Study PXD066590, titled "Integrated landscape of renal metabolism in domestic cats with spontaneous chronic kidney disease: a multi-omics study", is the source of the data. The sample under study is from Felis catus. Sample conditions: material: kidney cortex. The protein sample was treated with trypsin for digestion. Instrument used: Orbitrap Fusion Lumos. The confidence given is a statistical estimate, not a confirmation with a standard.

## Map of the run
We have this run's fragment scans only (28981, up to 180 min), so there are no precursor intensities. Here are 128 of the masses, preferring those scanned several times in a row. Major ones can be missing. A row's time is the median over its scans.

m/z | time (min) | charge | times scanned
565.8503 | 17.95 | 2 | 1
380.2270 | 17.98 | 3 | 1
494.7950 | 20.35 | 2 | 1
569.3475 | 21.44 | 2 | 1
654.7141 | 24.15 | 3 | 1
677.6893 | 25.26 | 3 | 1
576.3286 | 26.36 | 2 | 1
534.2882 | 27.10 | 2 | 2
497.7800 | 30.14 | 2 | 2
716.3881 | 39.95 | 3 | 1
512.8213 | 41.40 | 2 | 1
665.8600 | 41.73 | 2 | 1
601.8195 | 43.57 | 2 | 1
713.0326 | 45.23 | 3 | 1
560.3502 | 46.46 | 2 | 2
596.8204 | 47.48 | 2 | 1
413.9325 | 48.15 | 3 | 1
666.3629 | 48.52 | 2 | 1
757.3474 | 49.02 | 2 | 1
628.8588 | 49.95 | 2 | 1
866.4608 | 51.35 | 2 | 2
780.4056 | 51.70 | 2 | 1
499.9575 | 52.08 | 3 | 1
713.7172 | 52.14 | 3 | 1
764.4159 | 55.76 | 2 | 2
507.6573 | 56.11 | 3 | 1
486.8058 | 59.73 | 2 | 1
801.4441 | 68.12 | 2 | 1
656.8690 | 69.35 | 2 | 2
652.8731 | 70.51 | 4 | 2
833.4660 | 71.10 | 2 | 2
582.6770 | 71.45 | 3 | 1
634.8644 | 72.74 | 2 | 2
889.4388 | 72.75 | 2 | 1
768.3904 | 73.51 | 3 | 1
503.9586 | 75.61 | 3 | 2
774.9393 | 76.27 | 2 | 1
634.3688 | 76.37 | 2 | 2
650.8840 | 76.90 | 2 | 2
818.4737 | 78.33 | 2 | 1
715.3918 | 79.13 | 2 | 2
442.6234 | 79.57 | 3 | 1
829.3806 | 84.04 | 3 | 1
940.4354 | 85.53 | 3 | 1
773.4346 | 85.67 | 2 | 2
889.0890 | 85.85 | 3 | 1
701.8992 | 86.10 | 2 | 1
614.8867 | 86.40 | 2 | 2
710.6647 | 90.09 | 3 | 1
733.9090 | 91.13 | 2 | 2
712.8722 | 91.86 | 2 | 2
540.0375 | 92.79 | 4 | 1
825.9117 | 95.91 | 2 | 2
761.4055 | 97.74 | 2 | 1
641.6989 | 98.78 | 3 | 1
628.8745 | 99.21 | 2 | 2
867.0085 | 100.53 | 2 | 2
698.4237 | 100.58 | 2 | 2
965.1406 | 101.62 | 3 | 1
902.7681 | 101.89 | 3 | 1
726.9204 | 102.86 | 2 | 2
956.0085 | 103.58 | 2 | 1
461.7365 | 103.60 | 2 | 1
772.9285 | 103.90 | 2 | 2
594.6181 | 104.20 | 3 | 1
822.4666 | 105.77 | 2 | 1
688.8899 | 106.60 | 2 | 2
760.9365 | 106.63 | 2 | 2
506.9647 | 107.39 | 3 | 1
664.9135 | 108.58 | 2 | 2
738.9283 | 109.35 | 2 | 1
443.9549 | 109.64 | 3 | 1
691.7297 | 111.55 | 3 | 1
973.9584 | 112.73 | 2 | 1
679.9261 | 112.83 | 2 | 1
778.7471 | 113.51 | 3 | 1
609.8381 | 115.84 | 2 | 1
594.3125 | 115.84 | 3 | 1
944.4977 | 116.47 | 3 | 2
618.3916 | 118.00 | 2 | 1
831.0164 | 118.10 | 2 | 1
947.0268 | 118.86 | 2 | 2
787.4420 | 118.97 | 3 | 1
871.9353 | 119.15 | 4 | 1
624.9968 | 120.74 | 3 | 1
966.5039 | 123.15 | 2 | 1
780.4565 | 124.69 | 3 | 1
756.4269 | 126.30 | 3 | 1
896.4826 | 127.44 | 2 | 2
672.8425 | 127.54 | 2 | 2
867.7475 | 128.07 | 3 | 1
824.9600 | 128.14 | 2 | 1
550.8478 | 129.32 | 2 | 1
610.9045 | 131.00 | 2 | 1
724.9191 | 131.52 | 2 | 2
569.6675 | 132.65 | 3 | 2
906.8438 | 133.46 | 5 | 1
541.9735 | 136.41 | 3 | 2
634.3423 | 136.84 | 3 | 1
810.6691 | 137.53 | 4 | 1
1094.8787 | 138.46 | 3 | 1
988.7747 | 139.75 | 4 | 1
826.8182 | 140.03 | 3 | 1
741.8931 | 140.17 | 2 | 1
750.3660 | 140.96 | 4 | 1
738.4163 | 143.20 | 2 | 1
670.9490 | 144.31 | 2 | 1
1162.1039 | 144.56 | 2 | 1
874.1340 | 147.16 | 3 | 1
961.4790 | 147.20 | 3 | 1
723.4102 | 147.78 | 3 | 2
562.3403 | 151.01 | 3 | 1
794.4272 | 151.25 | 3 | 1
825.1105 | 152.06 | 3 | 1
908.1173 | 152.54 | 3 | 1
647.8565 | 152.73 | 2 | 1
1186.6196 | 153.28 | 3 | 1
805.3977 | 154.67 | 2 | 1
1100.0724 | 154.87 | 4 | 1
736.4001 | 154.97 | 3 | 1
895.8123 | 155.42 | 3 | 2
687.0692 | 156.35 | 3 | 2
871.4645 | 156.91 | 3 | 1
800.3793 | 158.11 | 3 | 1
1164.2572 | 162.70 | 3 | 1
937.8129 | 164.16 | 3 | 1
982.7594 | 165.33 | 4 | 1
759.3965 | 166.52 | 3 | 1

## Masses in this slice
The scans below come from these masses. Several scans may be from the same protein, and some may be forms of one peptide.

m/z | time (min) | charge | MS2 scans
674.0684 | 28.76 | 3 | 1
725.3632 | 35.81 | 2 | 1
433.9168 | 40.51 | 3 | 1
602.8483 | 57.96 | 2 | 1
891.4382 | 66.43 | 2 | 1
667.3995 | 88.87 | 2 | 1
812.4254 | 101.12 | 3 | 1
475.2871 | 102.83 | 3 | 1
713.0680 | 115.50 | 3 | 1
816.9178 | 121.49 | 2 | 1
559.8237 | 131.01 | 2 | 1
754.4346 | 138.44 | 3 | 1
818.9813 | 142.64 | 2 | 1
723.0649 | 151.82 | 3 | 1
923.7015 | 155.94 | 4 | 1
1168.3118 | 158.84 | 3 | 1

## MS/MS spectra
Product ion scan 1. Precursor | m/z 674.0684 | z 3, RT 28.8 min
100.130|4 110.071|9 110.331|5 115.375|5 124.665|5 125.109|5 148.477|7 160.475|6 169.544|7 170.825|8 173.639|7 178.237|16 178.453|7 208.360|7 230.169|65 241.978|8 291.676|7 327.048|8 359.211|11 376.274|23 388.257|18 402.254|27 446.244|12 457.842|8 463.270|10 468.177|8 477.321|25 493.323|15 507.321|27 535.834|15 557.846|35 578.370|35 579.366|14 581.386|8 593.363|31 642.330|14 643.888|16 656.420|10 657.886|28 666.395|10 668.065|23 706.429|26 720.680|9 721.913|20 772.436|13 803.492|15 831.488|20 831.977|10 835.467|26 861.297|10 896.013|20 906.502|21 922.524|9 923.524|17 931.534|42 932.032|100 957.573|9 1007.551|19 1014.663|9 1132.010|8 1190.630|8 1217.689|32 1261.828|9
Putative peptide: [TMT6plex]-ESK[TMT6plex]PLTAEQTTK[TMT6plex]
Match confidence: 99%
From: Fibronectin (FN1, A0ABI7ZSN8)
Annotation: 230.169: intact tag, 557.846: b6++, 578.370: y3, 1217.689: y9, 593.363: b7++, 657.886: b8++, 507.321: b5++, 402.254: b3++, 706.429: y4, 835.467: y5, 477.321: y2, 668.065: prec-H2O+++, 376.274: y1, 906.502: y6, 721.913: b9++, 831.488: y11++, 1007.551: y7, 803.492: b3, 772.436: b10++, 446.244: b2, 359.211: b1

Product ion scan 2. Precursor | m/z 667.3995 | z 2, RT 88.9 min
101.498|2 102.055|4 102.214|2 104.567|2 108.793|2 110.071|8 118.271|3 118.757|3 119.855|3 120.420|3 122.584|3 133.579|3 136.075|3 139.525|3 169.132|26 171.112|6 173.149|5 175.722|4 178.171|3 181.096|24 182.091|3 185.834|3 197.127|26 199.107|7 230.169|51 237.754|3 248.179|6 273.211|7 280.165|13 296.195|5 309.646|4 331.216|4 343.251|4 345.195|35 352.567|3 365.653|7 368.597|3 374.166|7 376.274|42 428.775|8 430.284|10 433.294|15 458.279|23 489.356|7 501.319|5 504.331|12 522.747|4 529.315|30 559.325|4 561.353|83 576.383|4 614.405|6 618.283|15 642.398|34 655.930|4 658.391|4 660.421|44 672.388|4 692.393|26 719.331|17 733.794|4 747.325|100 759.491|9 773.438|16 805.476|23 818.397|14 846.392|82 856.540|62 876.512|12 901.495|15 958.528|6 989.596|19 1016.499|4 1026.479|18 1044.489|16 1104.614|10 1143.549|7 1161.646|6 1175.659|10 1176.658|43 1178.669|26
Putative peptide: [TMT6plex]-DLALMQGK[TMT6plex]
Match confidence: 99%
From: Aminomethyltransferase (AMT, A0ABI7ZV58)
Annotation: 561.353: y3, 230.169: intact tag, 376.274: y1, 345.195: b1, 642.398: b4, 529.315: b3, 692.393: y4, 805.476: y5, 458.279: b2, 989.596: y7, 773.438: b5, 433.294: y2, 901.495: b6, 876.512: y6, 430.284: a2, 614.405: a4, 501.319: a3, 658.391: prec-H2O++

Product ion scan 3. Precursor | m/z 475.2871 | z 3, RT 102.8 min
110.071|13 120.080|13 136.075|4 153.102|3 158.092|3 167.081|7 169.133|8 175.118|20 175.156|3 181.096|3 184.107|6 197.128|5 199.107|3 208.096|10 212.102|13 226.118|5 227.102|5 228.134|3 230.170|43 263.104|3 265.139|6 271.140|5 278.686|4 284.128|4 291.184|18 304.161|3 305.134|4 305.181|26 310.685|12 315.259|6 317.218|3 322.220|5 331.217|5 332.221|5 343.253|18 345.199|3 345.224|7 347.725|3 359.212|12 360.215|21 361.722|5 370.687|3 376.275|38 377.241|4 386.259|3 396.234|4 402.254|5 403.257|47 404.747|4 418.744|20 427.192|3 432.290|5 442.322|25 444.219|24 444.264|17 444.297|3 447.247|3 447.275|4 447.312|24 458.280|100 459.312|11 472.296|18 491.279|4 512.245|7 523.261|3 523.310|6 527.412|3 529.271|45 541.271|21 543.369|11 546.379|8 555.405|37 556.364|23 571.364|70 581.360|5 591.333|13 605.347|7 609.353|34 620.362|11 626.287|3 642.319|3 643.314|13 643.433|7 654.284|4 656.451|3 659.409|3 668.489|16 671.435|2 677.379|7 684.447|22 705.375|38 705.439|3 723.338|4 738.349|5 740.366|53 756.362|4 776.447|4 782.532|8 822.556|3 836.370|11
Putative peptide: [TMT6plex]-LVLINTPPGDR
Match confidence: 99%
From: Hydroxypyruvate isomerase (putative) (HYI, A0ABI8AF89)
Annotation: 230.170: intact tag, 555.405: b3, 442.322: b2, 444.219: y4, 541.271: y5, 175.118: y1, 343.253: b1, 668.489: b4, 782.532: b5, 315.259: a1, 271.140: y5++, 738.349: y7-H2O, 756.362: y7, 523.261: y5-H2O, 527.412: a3, 642.319: y6, 158.092: y1-NH3, 427.192: y4-NH3

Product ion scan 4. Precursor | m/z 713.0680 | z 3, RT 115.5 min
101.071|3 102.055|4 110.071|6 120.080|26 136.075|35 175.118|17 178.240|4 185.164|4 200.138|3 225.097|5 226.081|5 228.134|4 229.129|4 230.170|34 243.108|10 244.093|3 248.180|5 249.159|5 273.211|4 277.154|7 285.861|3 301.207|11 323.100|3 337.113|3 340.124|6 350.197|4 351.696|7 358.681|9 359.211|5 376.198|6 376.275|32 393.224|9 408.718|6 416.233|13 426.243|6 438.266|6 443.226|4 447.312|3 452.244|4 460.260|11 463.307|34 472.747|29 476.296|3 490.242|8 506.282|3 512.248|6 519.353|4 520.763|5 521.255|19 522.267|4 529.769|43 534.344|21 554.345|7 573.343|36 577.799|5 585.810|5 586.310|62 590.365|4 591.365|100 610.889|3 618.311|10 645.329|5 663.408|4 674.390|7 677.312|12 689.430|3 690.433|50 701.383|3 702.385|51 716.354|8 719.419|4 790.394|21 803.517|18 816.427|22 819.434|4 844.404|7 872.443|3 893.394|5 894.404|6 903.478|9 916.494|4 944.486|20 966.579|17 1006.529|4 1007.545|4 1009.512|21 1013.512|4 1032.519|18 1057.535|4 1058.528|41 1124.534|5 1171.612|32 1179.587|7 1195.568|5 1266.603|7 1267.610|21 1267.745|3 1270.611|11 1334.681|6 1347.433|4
Putative peptide: [TMT6plex]-ETLENQNLYLVGASK[TMT6plex]
Match confidence: 99%
From: Anoctamin (ANO10, A0ABI7WDH8)
Annotation: 591.365: y4, 702.385: b4, 690.433: y5, 1058.528: b7, 573.343: b3, 136.075: imm Y, 230.170: intact tag, 463.307: y2, 376.275: y1, 1171.612: b8, 816.427: b5, 534.344: y3, 944.486: b6, 803.517: y6, 966.579: y7, 460.260: b2, 243.108: int. NQ, 277.154: int. LY, 674.390: a4, 1334.681: b9, 359.211: b1, 226.081: int. EN-H2O, 249.159: int. LY-CO, 228.134: int. NL, 102.055: imm E, 916.494: a6, 101.071: imm Q, 244.093: int. EN, 200.138: int. NL-CO

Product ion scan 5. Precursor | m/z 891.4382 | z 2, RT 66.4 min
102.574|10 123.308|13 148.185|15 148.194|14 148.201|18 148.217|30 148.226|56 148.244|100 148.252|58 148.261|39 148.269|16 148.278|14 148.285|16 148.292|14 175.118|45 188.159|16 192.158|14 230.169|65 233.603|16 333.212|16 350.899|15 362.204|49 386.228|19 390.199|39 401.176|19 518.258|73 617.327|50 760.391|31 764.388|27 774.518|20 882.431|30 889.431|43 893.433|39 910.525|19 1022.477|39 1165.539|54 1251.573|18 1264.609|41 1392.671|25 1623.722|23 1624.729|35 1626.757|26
Putative peptide: [TMT6plex]-C[Carbamidomethyl]QVFEETQIGGER
Match confidence: 99%
From: T-complex protein 1 subunit eta (CCT7, A0ABI7X8I1)
Annotation: 518.258: b2, 230.169: intact tag, 1165.539: y10, 617.327: b3, 362.204: a1, 175.118: y1, 889.431: y8, 1264.609: y11, 893.433: b5, 390.199: b1, 1022.477: b6, 760.391: y7, 882.431: prec-H2O++, 764.388: b4, 1392.671: y12, 401.176: y4-NH3, 1251.573: b8

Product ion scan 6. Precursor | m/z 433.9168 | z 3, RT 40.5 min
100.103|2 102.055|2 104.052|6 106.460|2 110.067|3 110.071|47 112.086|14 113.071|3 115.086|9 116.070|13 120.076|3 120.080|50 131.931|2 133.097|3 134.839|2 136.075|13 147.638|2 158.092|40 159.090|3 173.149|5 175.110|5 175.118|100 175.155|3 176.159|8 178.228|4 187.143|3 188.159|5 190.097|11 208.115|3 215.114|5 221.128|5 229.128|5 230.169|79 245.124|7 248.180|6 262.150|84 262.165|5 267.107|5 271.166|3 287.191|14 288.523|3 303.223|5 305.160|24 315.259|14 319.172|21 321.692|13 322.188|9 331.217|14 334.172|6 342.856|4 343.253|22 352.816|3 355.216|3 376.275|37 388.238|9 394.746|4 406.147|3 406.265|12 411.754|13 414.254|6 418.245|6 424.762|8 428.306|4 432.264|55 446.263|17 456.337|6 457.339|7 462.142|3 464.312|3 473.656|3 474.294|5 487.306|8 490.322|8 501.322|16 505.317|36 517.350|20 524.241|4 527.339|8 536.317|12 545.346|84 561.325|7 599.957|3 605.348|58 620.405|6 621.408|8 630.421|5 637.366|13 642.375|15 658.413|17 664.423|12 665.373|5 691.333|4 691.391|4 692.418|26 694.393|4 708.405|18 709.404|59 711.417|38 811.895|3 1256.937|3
Putative peptide: no confident match

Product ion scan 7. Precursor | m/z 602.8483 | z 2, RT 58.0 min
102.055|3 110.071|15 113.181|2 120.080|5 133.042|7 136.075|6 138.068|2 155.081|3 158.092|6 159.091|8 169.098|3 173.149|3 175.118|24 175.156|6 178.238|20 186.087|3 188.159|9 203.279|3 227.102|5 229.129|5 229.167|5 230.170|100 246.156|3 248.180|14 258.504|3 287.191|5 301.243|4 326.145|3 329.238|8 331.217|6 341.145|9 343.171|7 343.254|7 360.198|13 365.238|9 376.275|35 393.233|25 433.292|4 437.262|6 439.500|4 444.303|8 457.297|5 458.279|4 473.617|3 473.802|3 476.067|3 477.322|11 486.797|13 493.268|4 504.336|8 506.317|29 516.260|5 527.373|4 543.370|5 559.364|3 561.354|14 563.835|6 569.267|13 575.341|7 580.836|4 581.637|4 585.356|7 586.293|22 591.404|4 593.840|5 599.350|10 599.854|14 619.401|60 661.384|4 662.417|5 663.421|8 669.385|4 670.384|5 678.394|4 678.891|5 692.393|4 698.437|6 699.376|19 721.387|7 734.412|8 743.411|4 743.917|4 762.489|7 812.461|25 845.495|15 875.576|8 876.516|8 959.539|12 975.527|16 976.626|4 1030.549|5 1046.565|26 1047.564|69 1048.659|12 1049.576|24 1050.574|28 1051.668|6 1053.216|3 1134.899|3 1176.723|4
Putative peptide: [TMT6plex]-YLLPENAR
Match confidence: 99%
From: All-trans-retinol 13,14-reductase (RETSAT, A0ABI7W0M5)
Annotation: 230.170: intact tag, 619.401: b3, 506.317: b2, 812.461: y7, 393.233: b1, 175.118: y1, 586.293: y5, 699.376: y6, 845.495: b5, 569.267: y5-NH3, 360.198: y3, 959.539: b6, 341.145: int. PEN, 365.238: a1, 343.171: y3-NH3, 136.075: imm Y, 698.437: b4-H2O, 158.092: y1-NH3, 593.840: prec-H2O++, 229.129: y2-NH3, 591.404: a3, 246.156: y2, 102.055: imm E

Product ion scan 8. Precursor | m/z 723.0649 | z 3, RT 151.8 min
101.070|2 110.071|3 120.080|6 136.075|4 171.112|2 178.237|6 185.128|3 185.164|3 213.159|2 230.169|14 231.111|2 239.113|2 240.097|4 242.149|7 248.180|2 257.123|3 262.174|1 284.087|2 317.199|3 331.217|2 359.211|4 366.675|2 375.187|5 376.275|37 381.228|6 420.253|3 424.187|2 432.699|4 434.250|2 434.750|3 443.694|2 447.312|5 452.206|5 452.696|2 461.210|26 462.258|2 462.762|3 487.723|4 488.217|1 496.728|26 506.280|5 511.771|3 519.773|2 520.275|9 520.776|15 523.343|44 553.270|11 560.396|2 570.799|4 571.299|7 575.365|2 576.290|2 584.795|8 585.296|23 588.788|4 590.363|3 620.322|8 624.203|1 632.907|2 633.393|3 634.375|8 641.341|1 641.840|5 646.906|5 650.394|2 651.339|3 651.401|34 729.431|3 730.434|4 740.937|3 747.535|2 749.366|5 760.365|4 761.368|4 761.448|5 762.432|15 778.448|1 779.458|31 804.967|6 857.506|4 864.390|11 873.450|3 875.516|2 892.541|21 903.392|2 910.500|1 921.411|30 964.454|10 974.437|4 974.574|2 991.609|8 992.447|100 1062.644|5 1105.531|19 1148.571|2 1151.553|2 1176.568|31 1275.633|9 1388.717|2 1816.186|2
Putative peptide: [TMT6plex]-EFNEDGALAVLQQFK[TMT6plex]
Match confidence: 99%
From: Synaptotagmin binding cytoplasmic RNA interacting protein (SYNCRIP, A0ABI7Y5X3)
Annotation: 992.447: b7, 523.343: y2, 376.275: y1, 651.401: y3, 1176.568: b9, 779.458: y4, 921.411: b6, 892.541: y5, 1105.531: b8, 762.432: y4-NH3, 230.169: intact tag, 864.390: b5, 964.454: a7, 1275.633: b10, 991.609: y6, 634.375: y3-NH3, 620.322: b3, 242.149: int. LQ, 120.080: imm F, 749.366: b4, 506.280: b2, 761.448: y4-H2O, 1062.644: y7, 974.437: b7-H2O, 359.211: b1, 633.393: y3-H2O, 185.164: int. VL-CO, 257.123: int. QQ, 185.128: int. AL, 101.070: imm Q, 974.574: y6-NH3, 875.516: y5-NH3, 1148.571: a9, 903.392: b6-H2O, 1388.717: b11, 213.159: int. VL, 171.112: int. AV, 331.217: a1, 262.174: y2++

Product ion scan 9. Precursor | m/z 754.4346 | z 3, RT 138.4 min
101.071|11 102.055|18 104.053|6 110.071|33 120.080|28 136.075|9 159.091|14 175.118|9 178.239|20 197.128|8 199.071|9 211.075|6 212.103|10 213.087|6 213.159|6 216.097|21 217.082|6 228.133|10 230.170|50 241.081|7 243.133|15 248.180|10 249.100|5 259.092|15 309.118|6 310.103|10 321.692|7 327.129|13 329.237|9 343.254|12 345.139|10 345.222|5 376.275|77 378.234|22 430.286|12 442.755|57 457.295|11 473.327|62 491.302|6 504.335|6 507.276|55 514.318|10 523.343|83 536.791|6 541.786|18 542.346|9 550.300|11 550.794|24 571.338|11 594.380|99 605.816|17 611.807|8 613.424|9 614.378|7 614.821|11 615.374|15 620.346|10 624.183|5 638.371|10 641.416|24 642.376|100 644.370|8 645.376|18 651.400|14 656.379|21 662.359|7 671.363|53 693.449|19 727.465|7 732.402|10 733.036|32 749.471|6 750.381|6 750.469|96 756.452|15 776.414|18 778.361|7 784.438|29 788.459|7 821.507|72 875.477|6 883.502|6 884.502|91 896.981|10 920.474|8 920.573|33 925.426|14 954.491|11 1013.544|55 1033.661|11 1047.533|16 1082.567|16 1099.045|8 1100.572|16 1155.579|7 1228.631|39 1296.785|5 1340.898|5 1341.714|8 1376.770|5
Putative peptide: [TMT6plex]-VQGGALEESQLVAGVAFK[TMT6plex]
Match confidence: 99%
From: T-complex protein 1 subunit eta (CCT7, A0ABI7X8I1)
Annotation: 642.376: b5, 594.380: y3, 750.469: y5, 884.502: b7, 523.343: y2, 376.275: y1, 821.507: y6, 1013.544: b8, 230.170: intact tag, 1228.631: b10, 920.573: y7, 120.080: imm F, 216.097: int. SQ, 693.449: y4, 102.055: imm E, 1100.572: b9, 1082.567: b9-H2O, 259.092: int. EE, 243.133: int. LE, 327.129: int. ESQ-H2O, 1033.661: y8, 571.338: b4, 101.071: imm Q, 457.295: b2, 228.133: int. VAG, 345.139: int. ESQ, 514.318: b3, 329.237: b1, 199.071: int. ES-H2O, 1341.714: b11, 614.378: a5, 241.081: int. EE-H2O, 217.082: int. ES, 213.159: int. LV

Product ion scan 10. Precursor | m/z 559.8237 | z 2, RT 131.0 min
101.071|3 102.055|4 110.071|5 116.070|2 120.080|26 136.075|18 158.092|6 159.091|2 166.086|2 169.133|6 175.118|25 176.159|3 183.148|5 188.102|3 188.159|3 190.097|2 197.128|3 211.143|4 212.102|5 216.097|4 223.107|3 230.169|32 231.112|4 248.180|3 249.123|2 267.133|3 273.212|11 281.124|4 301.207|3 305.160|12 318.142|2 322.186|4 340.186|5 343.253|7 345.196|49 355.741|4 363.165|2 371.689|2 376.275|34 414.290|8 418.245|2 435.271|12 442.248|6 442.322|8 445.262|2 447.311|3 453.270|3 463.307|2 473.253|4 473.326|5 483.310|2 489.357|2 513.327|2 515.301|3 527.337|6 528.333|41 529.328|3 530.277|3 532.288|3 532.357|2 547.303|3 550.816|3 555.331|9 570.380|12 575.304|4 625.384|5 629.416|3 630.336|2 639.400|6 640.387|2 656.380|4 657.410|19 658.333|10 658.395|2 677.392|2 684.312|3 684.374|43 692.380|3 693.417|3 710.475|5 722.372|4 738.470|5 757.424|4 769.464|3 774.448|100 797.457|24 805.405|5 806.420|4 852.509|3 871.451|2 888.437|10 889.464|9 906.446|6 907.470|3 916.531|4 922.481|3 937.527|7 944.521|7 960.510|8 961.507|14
Putative peptide: [TMT6plex]-DPLELFR
Match confidence: 99%
From: 26S proteasome non-ATPase regulatory subunit 5 (PSMD5, A0ABI7X074)
Annotation: 774.448: y6, 345.196: b1, 684.374: b4, 230.169: intact tag, 120.080: imm F, 175.118: y1, 797.457: b5, 435.271: y3, 305.160: y2-NH3, 555.331: b3, 944.521: b6, 158.092: y1-NH3, 527.337: a3, 442.248: b2, 183.148: int. PL-CO, 340.186: int. PLE, 211.143: int. PL, 916.531: a6, 656.380: a4, 757.424: y6-NH3, 322.186: y2, 102.055: imm E, 769.464: a5, 550.816: prec-H2O++, 453.270: int. PLEL, 418.245: y3-NH3, 677.392: y5

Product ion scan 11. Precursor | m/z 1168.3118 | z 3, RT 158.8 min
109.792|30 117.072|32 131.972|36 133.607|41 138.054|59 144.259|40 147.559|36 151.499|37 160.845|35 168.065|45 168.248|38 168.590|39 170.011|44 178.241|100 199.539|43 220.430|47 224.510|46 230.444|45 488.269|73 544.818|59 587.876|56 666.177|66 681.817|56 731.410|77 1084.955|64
Putative peptide: [TMT6plex]-TAELSPFIVFIAPTDQGAQTEALQQLQK[TMT6plex]
Match confidence: 60%
From: 55 kDa erythrocyte membrane protein (MPP1, A0ABI7VTB0), if the peptide is right
Annotation: 731.410: b5

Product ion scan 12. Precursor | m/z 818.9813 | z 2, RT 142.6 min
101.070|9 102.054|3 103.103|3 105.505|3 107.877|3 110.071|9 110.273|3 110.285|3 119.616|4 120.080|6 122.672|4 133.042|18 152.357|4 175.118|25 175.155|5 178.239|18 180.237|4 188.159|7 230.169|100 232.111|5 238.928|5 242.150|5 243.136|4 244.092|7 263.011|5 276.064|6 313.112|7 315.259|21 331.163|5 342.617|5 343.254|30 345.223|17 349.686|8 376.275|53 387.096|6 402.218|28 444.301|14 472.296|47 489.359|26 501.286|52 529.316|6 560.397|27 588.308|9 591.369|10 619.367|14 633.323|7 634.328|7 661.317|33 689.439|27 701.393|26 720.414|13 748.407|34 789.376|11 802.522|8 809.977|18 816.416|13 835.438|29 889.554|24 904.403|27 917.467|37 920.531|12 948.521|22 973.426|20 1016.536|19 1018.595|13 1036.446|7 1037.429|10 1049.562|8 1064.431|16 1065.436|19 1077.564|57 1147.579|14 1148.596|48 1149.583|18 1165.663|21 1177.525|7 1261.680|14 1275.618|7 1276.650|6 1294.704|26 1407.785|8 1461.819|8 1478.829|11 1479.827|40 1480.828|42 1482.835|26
Putative peptide: [TMT6plex]-LEFESLEALK[TMT6plex]
Match confidence: 99%
From: Anoctamin (ANO10, A0ABI7WDH8)
Annotation: 230.169: intact tag, 1077.564: b7, 376.275: y1, 501.286: y7-NH3++, 1148.596: b8, 472.296: b2, 748.407: b4, 343.254: b1, 835.438: b5, 689.439: y4, 560.397: y3, 1294.704: y9, 489.359: y2, 889.554: y6, 948.521: b6, 315.259: a1, 1165.663: y8, 809.977: prec-H2O++, 1261.680: b9, 444.301: a2, 619.367: b3, 1018.595: y7, 720.414: a4, 920.531: a6, 591.369: a3, 802.522: y5, 120.080: imm F, 102.054: imm E

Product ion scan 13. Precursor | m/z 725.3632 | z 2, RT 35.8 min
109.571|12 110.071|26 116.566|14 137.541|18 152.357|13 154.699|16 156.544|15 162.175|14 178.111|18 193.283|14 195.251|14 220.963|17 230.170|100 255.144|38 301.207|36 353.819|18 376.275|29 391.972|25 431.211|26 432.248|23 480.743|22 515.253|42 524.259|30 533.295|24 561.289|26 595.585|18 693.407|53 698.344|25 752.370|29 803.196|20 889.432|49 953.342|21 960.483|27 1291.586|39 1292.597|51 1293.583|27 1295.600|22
Putative peptide: [TMT6plex]-AMEHYVSMPR
Match confidence: 99%
From: All-trans-retinol 13,14-reductase (RETSAT, A0ABI7W0M5)
Annotation: 230.170: intact tag, 889.432: y7, 515.253: b7-H2O++, 255.144: y2-NH3, 301.207: b1, 524.259: b7++, 752.370: y6, 960.483: b6, 561.289: b3, 431.211: b5++, 110.071: imm H, 698.344: b4, 533.295: a3, 432.248: b2, 480.743: b6++

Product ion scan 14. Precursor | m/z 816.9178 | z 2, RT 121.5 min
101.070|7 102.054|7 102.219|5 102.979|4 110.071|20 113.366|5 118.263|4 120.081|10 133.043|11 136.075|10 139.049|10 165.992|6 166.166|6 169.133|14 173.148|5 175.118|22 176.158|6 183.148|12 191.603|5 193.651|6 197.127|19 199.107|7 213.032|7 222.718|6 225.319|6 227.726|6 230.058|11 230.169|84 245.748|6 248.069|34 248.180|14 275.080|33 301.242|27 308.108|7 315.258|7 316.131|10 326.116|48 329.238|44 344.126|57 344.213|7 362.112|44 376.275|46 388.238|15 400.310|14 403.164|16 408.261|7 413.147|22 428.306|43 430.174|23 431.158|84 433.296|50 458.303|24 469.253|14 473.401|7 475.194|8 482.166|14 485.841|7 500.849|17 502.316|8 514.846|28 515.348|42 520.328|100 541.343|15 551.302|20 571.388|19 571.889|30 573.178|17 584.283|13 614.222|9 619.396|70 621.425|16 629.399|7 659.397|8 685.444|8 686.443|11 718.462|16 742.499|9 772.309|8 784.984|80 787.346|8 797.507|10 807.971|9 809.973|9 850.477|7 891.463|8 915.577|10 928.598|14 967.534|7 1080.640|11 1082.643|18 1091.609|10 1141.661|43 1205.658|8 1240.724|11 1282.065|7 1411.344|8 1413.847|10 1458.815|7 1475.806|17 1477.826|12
Putative peptide: unassigned

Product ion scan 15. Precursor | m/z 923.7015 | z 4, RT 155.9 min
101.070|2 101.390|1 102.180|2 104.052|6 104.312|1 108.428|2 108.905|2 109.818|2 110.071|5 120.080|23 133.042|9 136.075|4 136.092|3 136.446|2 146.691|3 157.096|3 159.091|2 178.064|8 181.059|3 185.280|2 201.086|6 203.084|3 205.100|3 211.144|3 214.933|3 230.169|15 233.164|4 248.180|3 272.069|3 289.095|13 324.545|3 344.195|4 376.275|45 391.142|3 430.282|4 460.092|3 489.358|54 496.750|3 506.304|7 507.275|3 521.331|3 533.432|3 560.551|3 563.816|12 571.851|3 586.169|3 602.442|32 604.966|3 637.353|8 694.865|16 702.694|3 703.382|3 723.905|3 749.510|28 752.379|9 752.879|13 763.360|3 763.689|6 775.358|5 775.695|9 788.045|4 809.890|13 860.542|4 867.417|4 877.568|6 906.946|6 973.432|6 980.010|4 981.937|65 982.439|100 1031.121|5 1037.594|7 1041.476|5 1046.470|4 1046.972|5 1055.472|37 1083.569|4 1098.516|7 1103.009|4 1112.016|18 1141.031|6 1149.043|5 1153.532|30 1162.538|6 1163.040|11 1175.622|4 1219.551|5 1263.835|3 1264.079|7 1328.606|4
Putative peptide: [TMT6plex]-YNFK[TMT6plex]DFDDDNDDFLTMAEC[Carbamidomethyl]QFIIK[TMT6plex]
Match confidence: 99%
From: Anoctamin (ANO10, A0ABI7WDH8)
Annotation: 982.439: b12++ iso1, 981.937: b12++, 489.358: y2, 376.275: y1, 1055.472: b13++, 602.442: y3, 1153.532: b15-H2O++, 749.510: y4, 120.080: imm F, 1112.016: b14++, 694.865: b7++, 230.169: intact tag, 809.890: b9++, 752.879: b8++ iso1, 289.095: int. C[Carbamidomethyl]Q, 563.816: b5++, 1163.040: b15++ iso1, 133.042: imm C(cam), 752.379: b8++, 637.353: b6++, 506.304: b4++, 1037.594: y6, 201.086: int. AE, 877.568: y5, 104.052: imm M, 973.432: b12-NH3++, 1162.538: b15++, 1046.972: b13-H2O++ iso1, 1219.551: b16-NH3++, 860.542: y5-NH3, 1046.470: b13-H2O++, 1103.009: b14-H2O++, 136.075: imm Y, 507.275: b2, 203.084: int. MA, 101.070: imm Q

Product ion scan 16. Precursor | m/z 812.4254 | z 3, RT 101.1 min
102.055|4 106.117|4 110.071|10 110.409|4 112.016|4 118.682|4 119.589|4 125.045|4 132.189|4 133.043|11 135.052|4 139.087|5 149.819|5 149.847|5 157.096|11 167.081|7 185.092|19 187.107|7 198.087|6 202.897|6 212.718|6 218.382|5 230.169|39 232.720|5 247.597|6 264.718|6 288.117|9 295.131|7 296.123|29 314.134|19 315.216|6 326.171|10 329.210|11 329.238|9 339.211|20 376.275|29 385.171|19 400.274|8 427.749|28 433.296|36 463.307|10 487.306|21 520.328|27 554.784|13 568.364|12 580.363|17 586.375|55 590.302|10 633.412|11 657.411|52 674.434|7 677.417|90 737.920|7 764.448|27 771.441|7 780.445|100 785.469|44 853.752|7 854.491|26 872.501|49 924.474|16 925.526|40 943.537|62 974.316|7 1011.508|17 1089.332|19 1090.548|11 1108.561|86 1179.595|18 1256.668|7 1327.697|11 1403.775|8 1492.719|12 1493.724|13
Putative peptide: [TMT6plex]-VASVAQSAPSEAPSC[Carbamidomethyl]SPFGK[TMT6plex]
Match confidence: 99%
From: 55 kDa erythrocyte membrane protein (MPP1, A0ABI7VTB0)
Annotation: 677.417: y4, 1108.561: y8, 943.537: b8, 586.375: b4, 657.411: b5, 872.501: b7, 785.469: b6, 925.526: b8-H2O, 230.169: intact tag, 433.296: y2, 376.275: y1, 296.123: int. PSE-H2O, 764.448: y5, 854.491: b7-H2O, 487.306: b3, 339.211: y4++, 385.171: int. APSE, 314.134: int. PSE, 185.092: int. PS, 1179.595: y9, 1011.508: y7, 580.363: y3, 924.474: y6, 554.784: y8++, 1493.724: y12 iso1, 1492.719: y12, 568.364: b4-H2O, 133.043: imm C(cam), 1090.548: y8-H2O, 1327.697: b12, 157.096: int. PS-CO, 590.302: y9++, 288.117: int. SEA, 329.238: b1, 400.274: b2, 1256.668: b11, 167.081: int. PS-H2O, 187.107: int. SV, 102.055: imm E

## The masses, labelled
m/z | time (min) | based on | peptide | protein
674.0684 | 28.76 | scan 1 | [TMT6plex]-ESK[TMT6plex]PLTAEQTTK[TMT6plex] | FN1
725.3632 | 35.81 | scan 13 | [TMT6plex]-AMEHYVSMPR | RETSAT
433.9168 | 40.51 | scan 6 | unlabelled | -
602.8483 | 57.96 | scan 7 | [TMT6plex]-YLLPENAR | RETSAT
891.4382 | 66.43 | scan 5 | [TMT6plex]-C[Carbamidomethyl]QVFEETQIGGER | CCT7
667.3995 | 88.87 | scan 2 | [TMT6plex]-DLALMQGK[TMT6plex] | AMT
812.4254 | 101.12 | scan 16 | [TMT6plex]-VASVAQSAPSEAPSC[Carbamidomethyl]SPFGK[TMT6plex] | MPP1
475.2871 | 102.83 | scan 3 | [TMT6plex]-LVLINTPPGDR | HYI
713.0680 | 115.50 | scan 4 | [TMT6plex]-ETLENQNLYLVGASK[TMT6plex] | ANO10
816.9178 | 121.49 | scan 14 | unlabelled | -
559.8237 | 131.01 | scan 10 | [TMT6plex]-DPLELFR | PSMD5
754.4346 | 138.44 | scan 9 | [TMT6plex]-VQGGALEESQLVAGVAFK[TMT6plex] | CCT7
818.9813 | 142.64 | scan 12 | [TMT6plex]-LEFESLEALK[TMT6plex] | ANO10
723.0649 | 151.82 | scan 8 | [TMT6plex]-EFNEDGALAVLQQFK[TMT6plex] | SYNCRIP
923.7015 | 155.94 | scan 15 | [TMT6plex]-YNFK[TMT6plex]DFDDDNDDFLTMAEC[Carbamidomethyl]QFIIK[TMT6plex] | ANO10
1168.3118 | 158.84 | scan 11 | [TMT6plex]-TAELSPFIVFIAPTDQGAQTEALQQLQK[TMT6plex] (uncertain) | MPP1, if the peptide is right

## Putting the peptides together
- Scans 4, 12 and 15: 3 peptides of Anoctamin (ANO10, A0ABI7WDH8). These scans cover residues 62-76, 106-129 and 627-636 of its 732 residues.
- Scans 5 and 9: 2 peptides of T-complex protein 1 subunit eta (CCT7, A0ABI7X8I1). These scans cover residues 200-217 and 345-357 of its 543 residues.
- Scans 7 and 13: 2 peptides of All-trans-retinol 13,14-reductase (RETSAT, A0ABI7W0M5). These scans cover residues 365-372 and 422-431 of its 611 residues.